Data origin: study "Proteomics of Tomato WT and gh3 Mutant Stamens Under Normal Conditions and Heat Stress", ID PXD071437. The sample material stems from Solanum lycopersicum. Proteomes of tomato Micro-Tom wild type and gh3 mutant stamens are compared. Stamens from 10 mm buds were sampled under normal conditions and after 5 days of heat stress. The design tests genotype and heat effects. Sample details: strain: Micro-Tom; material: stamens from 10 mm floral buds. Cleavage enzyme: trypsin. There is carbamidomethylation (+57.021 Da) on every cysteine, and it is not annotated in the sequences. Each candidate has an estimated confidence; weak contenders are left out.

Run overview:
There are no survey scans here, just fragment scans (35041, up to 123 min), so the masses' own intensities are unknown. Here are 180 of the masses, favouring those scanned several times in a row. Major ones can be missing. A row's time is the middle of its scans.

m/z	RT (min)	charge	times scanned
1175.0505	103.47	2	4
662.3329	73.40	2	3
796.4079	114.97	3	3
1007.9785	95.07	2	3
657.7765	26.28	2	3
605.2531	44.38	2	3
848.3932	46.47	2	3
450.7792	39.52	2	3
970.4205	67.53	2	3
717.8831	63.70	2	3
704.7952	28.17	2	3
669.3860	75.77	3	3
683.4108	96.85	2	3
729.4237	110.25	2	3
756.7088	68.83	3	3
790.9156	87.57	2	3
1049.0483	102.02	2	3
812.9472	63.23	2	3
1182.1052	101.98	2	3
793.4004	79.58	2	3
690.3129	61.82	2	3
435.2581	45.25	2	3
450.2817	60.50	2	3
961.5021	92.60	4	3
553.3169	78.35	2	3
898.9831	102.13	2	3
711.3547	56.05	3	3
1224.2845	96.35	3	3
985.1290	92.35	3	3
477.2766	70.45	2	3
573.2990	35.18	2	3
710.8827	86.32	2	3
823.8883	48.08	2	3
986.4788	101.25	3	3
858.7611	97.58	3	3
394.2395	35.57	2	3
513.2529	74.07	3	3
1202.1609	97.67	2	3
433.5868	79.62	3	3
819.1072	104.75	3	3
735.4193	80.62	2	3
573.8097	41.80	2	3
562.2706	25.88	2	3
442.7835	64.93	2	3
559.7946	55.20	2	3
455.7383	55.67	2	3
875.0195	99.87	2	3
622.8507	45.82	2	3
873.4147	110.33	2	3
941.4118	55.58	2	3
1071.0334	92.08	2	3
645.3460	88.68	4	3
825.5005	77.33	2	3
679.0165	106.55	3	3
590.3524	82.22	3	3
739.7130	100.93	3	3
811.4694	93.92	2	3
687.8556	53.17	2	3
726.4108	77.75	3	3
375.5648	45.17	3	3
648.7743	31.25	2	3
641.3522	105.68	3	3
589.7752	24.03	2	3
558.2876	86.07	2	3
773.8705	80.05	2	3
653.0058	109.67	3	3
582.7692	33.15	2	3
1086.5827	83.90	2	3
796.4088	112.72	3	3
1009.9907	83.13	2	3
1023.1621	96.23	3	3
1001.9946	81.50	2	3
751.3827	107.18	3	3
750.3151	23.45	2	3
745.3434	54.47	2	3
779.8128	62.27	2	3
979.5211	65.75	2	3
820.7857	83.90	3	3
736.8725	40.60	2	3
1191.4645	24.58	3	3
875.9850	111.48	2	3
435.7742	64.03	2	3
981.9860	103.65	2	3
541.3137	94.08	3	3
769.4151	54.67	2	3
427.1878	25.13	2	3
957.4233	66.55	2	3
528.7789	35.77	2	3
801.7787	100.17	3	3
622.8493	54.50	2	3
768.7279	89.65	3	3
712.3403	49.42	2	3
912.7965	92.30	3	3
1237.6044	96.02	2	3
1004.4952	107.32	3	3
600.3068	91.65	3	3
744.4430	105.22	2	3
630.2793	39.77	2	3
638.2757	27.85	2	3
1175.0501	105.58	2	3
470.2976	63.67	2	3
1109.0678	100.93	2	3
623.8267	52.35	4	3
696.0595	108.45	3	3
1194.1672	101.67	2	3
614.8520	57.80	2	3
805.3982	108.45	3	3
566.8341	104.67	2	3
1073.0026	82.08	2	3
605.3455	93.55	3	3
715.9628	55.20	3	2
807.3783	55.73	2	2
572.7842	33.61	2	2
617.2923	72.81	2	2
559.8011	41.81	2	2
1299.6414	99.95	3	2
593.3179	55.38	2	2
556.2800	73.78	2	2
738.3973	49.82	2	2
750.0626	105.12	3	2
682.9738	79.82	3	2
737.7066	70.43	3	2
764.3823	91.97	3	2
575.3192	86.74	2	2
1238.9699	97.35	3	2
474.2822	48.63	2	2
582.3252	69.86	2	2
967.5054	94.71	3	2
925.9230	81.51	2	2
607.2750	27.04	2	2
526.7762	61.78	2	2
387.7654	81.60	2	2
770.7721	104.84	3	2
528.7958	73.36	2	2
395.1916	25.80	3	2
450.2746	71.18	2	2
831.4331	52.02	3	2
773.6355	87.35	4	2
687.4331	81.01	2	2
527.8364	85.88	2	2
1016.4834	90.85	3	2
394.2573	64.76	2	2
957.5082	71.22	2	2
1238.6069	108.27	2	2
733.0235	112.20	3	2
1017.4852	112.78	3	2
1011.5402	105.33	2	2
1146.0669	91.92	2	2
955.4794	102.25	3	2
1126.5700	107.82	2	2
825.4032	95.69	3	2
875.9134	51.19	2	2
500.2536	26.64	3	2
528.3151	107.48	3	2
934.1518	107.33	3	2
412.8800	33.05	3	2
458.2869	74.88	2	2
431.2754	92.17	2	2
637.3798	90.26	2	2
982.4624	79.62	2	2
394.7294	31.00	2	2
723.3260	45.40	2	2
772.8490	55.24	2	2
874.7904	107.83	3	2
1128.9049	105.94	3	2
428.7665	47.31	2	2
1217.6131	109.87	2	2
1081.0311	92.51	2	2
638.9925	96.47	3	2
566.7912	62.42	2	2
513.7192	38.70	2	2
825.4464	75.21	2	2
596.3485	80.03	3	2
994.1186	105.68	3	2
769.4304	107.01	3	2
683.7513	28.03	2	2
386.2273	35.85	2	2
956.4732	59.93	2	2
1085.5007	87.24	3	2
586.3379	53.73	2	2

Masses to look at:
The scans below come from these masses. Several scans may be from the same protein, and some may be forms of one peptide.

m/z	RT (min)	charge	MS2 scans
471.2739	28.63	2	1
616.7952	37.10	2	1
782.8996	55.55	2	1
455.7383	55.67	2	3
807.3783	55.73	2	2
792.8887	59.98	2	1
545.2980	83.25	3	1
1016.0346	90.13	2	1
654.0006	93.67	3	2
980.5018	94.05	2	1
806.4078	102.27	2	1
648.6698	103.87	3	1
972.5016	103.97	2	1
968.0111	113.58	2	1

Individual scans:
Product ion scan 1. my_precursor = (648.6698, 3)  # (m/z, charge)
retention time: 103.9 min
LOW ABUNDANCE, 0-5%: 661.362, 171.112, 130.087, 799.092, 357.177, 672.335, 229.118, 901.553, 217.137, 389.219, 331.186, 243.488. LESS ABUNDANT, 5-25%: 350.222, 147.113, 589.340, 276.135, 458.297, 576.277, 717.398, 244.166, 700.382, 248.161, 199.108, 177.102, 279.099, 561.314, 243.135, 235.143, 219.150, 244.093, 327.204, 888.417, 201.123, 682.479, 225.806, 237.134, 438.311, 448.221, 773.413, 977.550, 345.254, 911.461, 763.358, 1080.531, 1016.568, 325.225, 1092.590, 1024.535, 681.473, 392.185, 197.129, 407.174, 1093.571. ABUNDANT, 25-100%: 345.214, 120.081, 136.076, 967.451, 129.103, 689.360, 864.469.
Proposed peptides: {"GFKDQIYDIFQMLPTK": "99%"}
What each peak is:
immonium F: 120.081
y1-H2O: 129.103
y1-NH3: 130.087
immonium Y: 136.076
y1: 147.113
internal PT-CO: 171.112
a2: 177.102
internal PT: 199.108
internal DI-CO: 201.123
internal DI: 229.118
internal DQ: 244.093
y2: 248.161
internal FQ: 276.135
internal YD: 279.099
y3-H2O: 327.204
y3: 345.214
internal DQI: 357.177
internal IFQ: 389.219
internal IYD: 392.185
internal FQM: 407.174
b4: 448.221
y4: 458.297
b5: 576.277
y5: 589.340
b6-NH3: 672.335
b6: 689.360
y6-NH3: 700.382
y6: 717.398
y7: 864.469
b8: 967.451
y8: 977.550
b9: 1080.531
y9: 1092.590
Looks chimeric with: VHLPNPDDVIEVFVDGYPVKIPK (4+, m/z 648.35): b2 237.134, y2 244.166, b3 350.222, b5 561.314, b8 888.417, y8 901.553

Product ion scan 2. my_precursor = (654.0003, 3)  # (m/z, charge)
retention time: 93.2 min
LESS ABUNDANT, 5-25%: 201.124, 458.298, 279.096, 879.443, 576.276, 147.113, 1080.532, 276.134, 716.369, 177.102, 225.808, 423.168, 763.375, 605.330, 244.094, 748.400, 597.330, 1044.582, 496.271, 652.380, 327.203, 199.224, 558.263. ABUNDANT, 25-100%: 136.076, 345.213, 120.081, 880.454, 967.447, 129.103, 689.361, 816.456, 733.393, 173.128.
Against scan 1, the neutral mass is about 15.99 Da heavier. Shared peaks include that scan's b5, b6, b8, b9, y1, y3 and y4. Moved by the same mass: that scan's y5 to 605.330, y6 to 733.393, y7 to 880.454.
Proposed peptides: {"GFKDQIYDIFQM[Oxidation]LPTK": "99%"}
What each peak is:
immonium F: 120.081
y1-H2O: 129.103
immonium Y: 136.076
y1: 147.113
a2: 177.102
internal DQ: 244.094
internal FQ: 276.134
internal YD: 279.096
y3-H2O: 327.203
y3: 345.213
internal FQM[Oxidation]: 423.168
y4: 458.298
b5-H2O: 558.263
b5: 576.276
y5: 605.330
b6: 689.361
y6-NH3: 716.369
y6: 733.393
y7-CH4SO: 816.456
y7: 880.454
b8: 967.447
b9: 1080.532

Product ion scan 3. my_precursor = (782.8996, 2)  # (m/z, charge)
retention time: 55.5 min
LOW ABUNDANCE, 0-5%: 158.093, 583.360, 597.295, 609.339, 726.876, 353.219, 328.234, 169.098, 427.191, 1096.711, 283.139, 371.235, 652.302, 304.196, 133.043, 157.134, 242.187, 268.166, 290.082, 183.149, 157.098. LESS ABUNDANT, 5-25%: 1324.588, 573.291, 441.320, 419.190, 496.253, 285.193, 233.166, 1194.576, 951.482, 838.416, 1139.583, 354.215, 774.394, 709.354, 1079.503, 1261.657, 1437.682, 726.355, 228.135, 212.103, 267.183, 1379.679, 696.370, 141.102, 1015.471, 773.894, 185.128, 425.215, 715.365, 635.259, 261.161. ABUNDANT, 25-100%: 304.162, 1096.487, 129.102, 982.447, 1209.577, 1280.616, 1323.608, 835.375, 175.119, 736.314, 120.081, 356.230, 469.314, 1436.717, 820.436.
Proposed peptides: {"KGVAINFVTTDDER": "99%"}
What each peak is:
immonium F: 120.081
internal GV-CO: 129.102
internal GV: 157.098
internal AI-CO: 157.134
y1-NH3: 158.093
b2-NH3: 169.098
y1: 175.119
internal AI: 185.128
internal IN: 228.135
b3-H2O: 267.183
b3-NH3: 268.166
b3: 285.193
y2: 304.162
a4: 328.234
b4: 356.230
y3: 419.190
a5: 441.320
b5: 469.314
b6: 583.360
y5: 635.259
y6: 736.314
prec-H2O++: 773.894
prec-NH3++: 774.394
y7: 835.375
y8: 982.447
y9: 1096.487
y10: 1209.577
b12: 1261.657
y11: 1280.616
y12: 1379.679
y13: 1436.717

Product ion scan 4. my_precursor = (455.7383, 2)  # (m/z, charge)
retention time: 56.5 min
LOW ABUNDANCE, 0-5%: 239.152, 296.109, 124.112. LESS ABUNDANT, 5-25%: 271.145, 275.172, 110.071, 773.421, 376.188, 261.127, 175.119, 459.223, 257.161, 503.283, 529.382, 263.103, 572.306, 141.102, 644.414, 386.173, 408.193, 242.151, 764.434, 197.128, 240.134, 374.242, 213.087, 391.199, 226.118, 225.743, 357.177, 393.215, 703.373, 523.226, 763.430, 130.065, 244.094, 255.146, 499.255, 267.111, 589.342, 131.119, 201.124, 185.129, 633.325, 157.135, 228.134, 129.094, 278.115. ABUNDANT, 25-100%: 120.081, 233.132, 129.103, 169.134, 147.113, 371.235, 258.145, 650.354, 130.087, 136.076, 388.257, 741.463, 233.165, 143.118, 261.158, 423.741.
Proposed peptides: {"M[Oxidation]LFDIQK": "99%"}
What each peak is:
immonium F: 120.081
y1-H2O: 129.103
y1-NH3: 130.087
y1: 147.113
b2-CH4SO: 197.128
a2: 233.132
internal LF-CO: 233.165
internal IQ: 242.151
y2-H2O: 257.161
y2-NH3: 258.145
b2: 261.127
internal LF: 261.158
internal FD: 263.103
y2: 275.172
internal DIQ: 357.177
y3-NH3: 371.235
internal LFD: 376.188
y3: 388.257
b3: 408.193
prec-CH4SO++: 423.741
b4-CH4SO: 459.223
y4: 503.283
b4: 523.226
b5-CH4SO: 572.306
y5-NH3: 633.325
y5: 650.354
y6: 763.430

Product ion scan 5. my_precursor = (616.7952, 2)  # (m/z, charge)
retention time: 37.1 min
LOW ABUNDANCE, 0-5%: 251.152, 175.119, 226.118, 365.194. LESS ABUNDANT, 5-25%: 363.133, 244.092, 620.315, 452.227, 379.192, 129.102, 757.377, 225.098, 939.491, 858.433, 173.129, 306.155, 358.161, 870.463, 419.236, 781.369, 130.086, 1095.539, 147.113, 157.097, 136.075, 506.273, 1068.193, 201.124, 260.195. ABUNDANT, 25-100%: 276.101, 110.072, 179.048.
Proposed peptides: {"HSNIPAHISPC": "99%"}
What each peak is:
immonium H: 110.072
internal IS-CO: 173.129
y1: 179.048
internal IS: 201.124
b2: 225.098
internal HI: 251.152
y2: 276.101
internal PAH: 306.155
y3: 363.133
b7++: 379.192
b4: 452.227
internal PAHIS: 506.273
b6: 620.315
b7: 757.377
y7: 781.369
b8: 870.463
b9-H2O: 939.491
y10: 1095.539

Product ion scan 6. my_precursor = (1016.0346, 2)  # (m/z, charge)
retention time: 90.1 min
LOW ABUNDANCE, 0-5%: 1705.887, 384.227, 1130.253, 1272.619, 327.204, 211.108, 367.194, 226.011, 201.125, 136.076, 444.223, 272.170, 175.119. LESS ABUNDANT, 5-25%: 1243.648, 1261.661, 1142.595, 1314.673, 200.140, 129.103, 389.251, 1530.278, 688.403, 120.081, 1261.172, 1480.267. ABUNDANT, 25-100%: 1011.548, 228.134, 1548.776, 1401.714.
Proposed peptides: {"VQVGVFSATMPPEALDITR": "99%"}
What each peak is:
immonium F: 120.081
y1: 175.119
a2: 200.140
b2-NH3: 211.108
b2: 228.134
b3: 327.204
b4-NH3: 367.194
b4: 384.227
y3: 389.251
y6: 688.403
y9: 1011.548
y10: 1142.595
y11: 1243.648
y12: 1314.673
y13: 1401.714
y14: 1548.776

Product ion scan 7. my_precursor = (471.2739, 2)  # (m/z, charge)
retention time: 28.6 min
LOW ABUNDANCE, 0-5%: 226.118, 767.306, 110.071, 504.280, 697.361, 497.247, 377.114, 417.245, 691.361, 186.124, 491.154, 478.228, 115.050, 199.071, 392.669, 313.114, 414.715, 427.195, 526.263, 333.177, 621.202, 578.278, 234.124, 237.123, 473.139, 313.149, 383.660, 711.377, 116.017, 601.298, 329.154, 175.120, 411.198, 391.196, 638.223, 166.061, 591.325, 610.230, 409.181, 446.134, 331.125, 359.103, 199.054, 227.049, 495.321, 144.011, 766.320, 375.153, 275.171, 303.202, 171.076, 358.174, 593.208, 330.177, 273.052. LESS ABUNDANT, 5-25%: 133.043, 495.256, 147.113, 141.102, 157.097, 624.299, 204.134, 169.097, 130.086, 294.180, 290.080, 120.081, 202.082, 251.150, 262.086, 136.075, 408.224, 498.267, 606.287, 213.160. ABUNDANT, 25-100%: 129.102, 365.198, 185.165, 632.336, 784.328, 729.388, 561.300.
Proposed peptides: {"VIPAGSGGVGK": "99%"}
What each peak is:
y1-H2O: 129.102
y1-NH3: 130.086
y1: 147.113
a2: 185.165
y2-H2O: 186.124
internal GSG: 202.082
y2: 204.134
b2: 213.160
internal PAG: 226.118
y3: 303.202
internal PAGS: 313.149
y9++: 365.198
y5: 417.245
internal PAGSGG: 427.195
y6: 504.280
y7: 561.300
y8: 632.336
y9-H2O: 711.377
y9: 729.388

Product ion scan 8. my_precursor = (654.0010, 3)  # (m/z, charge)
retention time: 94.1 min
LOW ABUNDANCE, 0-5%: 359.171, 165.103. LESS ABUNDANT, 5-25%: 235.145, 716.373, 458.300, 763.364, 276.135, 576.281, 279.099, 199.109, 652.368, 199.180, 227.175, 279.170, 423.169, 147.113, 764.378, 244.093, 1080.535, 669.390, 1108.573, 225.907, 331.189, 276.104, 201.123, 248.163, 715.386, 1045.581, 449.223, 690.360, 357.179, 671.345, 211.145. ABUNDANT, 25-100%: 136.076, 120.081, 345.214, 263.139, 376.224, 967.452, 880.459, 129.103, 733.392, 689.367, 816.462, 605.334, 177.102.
Same precursor as scan 2. The peaks in common include that scan's b8, b9, y1, y3, y4, y5, y6 and y7.
Proposed peptides: {"GFKDQIYDIFQM[Oxidation]LPTK": "99%"}
What each peak is:
immonium F: 120.081
y1-H2O: 129.103
immonium Y: 136.076
y1: 147.113
a2: 177.102
internal PT: 199.109
internal LP: 211.145
internal DQ: 244.093
y2: 248.163
internal FQ: 276.135
internal YD: 279.099
y3: 345.214
internal DQI: 357.179
internal FQM[Oxidation]: 423.169
y4: 458.300
b5: 576.281
y5: 605.334
y6-CH4SO: 669.390
b6-H2O: 671.345
b6: 689.367
y6-H2O: 715.386
y6-NH3: 716.373
y6: 733.392
y7-CH4SO: 816.462
y7: 880.459
b8: 967.452
b9: 1080.535
y9: 1108.573

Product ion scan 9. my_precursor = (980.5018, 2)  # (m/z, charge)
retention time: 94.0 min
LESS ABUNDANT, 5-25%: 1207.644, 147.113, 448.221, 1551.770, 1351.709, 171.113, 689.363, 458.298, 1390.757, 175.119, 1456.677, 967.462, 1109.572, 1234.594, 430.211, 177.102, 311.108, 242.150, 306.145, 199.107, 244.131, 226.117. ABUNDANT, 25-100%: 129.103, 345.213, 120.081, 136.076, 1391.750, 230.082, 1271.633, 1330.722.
The same neutral mass as scan 8, at another charge and at about the same time. Recurring here: scan 8's b6, b8, y1, y3 and y4.
Proposed peptides: {"GFKDQIYDIFQM[Oxidation]LPTK": "90%"}
What each peak is:
immonium F: 120.081
y1-H2O: 129.103
immonium Y: 136.076
y1: 147.113
internal PT-CO: 171.113
a2: 177.102
internal PT: 199.107
internal QI: 242.150
internal KD: 244.131
y3: 345.213
b4-H2O: 430.211
b4: 448.221
y4: 458.298
b6: 689.363
b8: 967.462
y10-CH4SO: 1207.644
y10: 1271.633

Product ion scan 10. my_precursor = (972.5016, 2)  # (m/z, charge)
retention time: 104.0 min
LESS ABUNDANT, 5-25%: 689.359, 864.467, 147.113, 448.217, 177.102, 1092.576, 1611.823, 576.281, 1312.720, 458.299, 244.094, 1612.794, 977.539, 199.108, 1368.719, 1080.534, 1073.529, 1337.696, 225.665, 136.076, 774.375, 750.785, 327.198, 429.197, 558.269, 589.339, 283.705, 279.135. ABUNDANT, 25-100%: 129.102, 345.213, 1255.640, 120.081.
Same neutral mass as scan 1, in a different charge state and at about the same time. Recurring here: that scan's b9, y1, y3, y4, y5, y7, y8 and y9.
Proposed peptides: {"GFKDQIYDIFQMLPTK": "99%"}
What each peak is:
immonium F: 120.081
y1-H2O: 129.102
immonium Y: 136.076
y1: 147.113
a2: 177.102
internal PT: 199.108
internal DQ: 244.094
y3-H2O: 327.198
y3: 345.213
b4: 448.217
y4: 458.299
b5-H2O: 558.269
b5: 576.281
y5: 589.339
b6: 689.359
y7: 864.467
y8: 977.539
b9: 1080.534
y9: 1092.576
y10: 1255.640
y11: 1368.719
y13: 1611.823

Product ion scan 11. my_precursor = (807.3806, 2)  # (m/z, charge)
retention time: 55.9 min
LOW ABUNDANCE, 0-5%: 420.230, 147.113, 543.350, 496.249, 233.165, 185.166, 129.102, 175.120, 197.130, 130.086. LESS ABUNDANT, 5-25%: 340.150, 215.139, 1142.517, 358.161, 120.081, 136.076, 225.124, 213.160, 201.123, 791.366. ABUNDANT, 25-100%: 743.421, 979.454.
Proposed peptides: no confident match

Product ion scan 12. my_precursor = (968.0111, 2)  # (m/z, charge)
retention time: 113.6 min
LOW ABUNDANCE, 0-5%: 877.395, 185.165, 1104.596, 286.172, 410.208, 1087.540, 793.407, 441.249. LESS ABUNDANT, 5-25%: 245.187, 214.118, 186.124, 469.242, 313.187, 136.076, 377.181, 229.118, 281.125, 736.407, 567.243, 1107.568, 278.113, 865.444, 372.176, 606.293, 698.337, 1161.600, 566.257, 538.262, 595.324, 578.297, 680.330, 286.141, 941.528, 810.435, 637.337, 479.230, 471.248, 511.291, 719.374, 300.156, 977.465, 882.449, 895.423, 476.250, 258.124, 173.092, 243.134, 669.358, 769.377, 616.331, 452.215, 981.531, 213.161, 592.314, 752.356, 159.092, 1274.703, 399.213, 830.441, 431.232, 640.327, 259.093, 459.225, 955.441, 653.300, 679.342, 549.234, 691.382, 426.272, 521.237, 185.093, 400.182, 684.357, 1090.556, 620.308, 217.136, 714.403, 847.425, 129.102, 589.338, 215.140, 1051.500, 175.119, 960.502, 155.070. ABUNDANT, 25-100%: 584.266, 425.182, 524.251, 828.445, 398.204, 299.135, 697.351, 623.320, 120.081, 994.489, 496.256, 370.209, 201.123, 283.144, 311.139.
Proposed peptides: {"FYNVVIEELPSNVADLL": "99%"}
What each peak is:
immonium F: 120.081
immonium Y: 136.076
y2: 245.187
internal PSN-H2O: 281.125
a2: 283.144
internal VAD: 286.141
internal PSN: 299.135
internal ADL: 300.156
b2: 311.139
internal NVV: 313.187
internal IEE: 372.176
internal YNV: 377.181
internal PSNV: 398.204
internal NVAD: 400.182
b3: 425.182
internal NVVI: 426.272
internal PSNVA: 469.242
internal VIEE: 471.248
internal YNVV: 476.250
a4: 496.256
b4: 524.251
internal PSNVAD: 584.266
a5: 595.324
b5-NH3: 606.293
b5: 623.320
b6-NH3: 719.374
b6: 736.407
y8-H2O: 810.435
y8: 828.445
b7: 865.444
y9: 941.528
b8-NH3: 977.465
b8: 994.489
b9-NH3: 1090.556
b9: 1107.568

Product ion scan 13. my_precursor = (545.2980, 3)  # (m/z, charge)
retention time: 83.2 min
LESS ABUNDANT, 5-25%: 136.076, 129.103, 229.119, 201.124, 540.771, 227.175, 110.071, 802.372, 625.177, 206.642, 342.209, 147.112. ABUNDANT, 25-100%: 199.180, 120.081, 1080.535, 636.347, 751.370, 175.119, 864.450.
Proposed peptides: {"LILDVSELDGFEKR": "90%"}
What each peak is:
immonium F: 120.081
y1: 175.119
a2: 199.180
internal LD-CO: 201.124
b2: 227.175
internal LD: 229.119
y9++: 540.771
y5: 636.347
y6: 751.370
y7: 864.450
y9: 1080.535

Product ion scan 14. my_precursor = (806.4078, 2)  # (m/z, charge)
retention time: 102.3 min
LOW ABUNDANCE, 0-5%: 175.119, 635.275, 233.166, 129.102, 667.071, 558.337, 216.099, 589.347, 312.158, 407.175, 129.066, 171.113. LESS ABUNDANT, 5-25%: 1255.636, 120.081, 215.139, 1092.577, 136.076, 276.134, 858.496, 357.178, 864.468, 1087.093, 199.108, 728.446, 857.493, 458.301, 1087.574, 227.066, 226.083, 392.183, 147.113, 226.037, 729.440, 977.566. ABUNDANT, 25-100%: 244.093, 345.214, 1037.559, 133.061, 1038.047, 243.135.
Relative to scan 1, the neutral mass is about 332.19 Da lighter. The peaks in common include that scan's y1, y3, y4, y5, y7, y8 and y9. Moved by the same mass: scan 1's b5 to 244.093 (b2 here), b6 to 357.178 (b3 here), b8 to 635.275 (b5 here).
Proposed peptides: {"DQIYDIFQMLPTK": "99%"}
What each peak is:
immonium F: 120.081
y1-H2O: 129.102
immonium Y: 136.076
y1: 147.113
internal PT-CO: 171.113
internal PT: 199.108
a2: 216.099
b2-H2O: 226.083
b2-NH3: 227.066
b2: 244.093
internal FQ: 276.134
y3: 345.214
b3: 357.178
internal IYD: 392.183
internal FQM: 407.175
y4: 458.301
y5: 589.347
b5: 635.275
y7: 864.468
y8: 977.566
y9: 1092.577
y10: 1255.636

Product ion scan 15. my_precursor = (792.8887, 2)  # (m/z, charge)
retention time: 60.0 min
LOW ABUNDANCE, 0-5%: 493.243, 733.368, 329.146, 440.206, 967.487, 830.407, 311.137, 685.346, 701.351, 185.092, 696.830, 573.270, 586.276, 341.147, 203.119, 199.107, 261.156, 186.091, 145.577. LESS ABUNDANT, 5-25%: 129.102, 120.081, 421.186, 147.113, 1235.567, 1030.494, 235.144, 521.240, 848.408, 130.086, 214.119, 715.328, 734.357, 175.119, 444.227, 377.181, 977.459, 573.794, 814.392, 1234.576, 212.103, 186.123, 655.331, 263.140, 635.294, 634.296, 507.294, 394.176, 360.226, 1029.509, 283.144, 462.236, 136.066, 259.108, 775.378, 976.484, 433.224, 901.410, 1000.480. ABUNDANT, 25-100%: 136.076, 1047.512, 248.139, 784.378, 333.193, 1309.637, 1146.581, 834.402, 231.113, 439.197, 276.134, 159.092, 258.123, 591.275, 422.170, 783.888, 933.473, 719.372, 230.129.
Proposed peptides: {"QFYVNVDKEEWK": "99%"}
What each peak is:
immonium F: 120.081
y1-H2O: 129.102
y1-NH3: 130.086
immonium Y: 136.076
y1: 147.113
immonium W: 159.092
internal VN-CO: 186.123
internal VN: 214.119
internal YV-CO: 235.144
a2: 248.139
b2-H2O: 258.123
b2-NH3: 259.108
internal YV: 263.140
b2: 276.134
internal FY-CO: 283.144
internal FY: 311.137
internal NVD: 329.146
y2: 333.193
internal YVN: 377.181
b3-H2O: 421.186
b3-NH3: 422.170
b3: 439.197
y3-H2O: 444.227
y3: 462.236
b4-NH3: 521.240
y4-H2O: 573.270
y9++: 573.794
y4: 591.275
b5-H2O: 634.296
y10++: 655.331
y5: 719.372
b6-H2O: 733.368
b6-NH3: 734.357
prec-H2O++: 783.888
prec-NH3++: 784.378
y6: 834.402
y7: 933.473
b8-H2O: 976.484
y8-H2O: 1029.509
y8-NH3: 1030.494
y8: 1047.512
y9: 1146.581
b10-H2O: 1234.576
b10-NH3: 1235.567
y10: 1309.637

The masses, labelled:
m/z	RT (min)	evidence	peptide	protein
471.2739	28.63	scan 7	VIPAGSGGVGK	CCHC-type domain-containing protein (A0A3Q7GZI4)
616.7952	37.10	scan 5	HSNIPAHISPC	CCHC-type domain-containing protein (A0A3Q7GZI4)
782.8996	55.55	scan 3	KGVAINFVTTDDER	RNA helicase (A0A3Q7GY20)
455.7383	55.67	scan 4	M[Oxidation]LFDIQK	RNA helicase (A0A3Q7GY20)
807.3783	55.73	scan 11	unknown	-
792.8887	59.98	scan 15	QFYVNVDKEEWK	RNA helicase (A0A3Q7GY20)
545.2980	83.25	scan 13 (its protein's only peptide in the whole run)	LILDVSELDGFEKR	Uncharacterized protein (A0A3Q7FDF7) (rests on one peptide)
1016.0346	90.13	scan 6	VQVGVFSATMPPEALDITR	RNA helicase (A0A3Q7GY20)
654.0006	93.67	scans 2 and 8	GFKDQIYDIFQM[Oxidation]LPTK	RNA helicase (A0A3Q7GY20)
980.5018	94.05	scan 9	GFKDQIYDIFQM[Oxidation]LPTK	RNA helicase (A0A3Q7GY20)
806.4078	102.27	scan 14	DQIYDIFQMLPTK	RNA helicase (A0A3Q7GY20)
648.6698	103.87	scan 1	GFKDQIYDIFQMLPTK	RNA helicase (A0A3Q7GY20)
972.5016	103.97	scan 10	GFKDQIYDIFQMLPTK	RNA helicase (A0A3Q7GY20)
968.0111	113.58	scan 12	FYNVVIEELPSNVADLL	RNA helicase (A0A3Q7GY20)

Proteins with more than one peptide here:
- Scans 1, 2, 3, 4, 6, 8, 9, 10, 12, 14 and 15: 7 peptides of RNA helicase (LOC101244494, A0A3Q7GY20). These scans cover residues 201-235, 258-269 and 379-416 of its 416 residues.
- Scans 5 and 7: 2 peptides of CCHC-type domain-containing protein (A0A3Q7GZI4). These scans cover residues 574-584 and 612-622 of its 628 residues.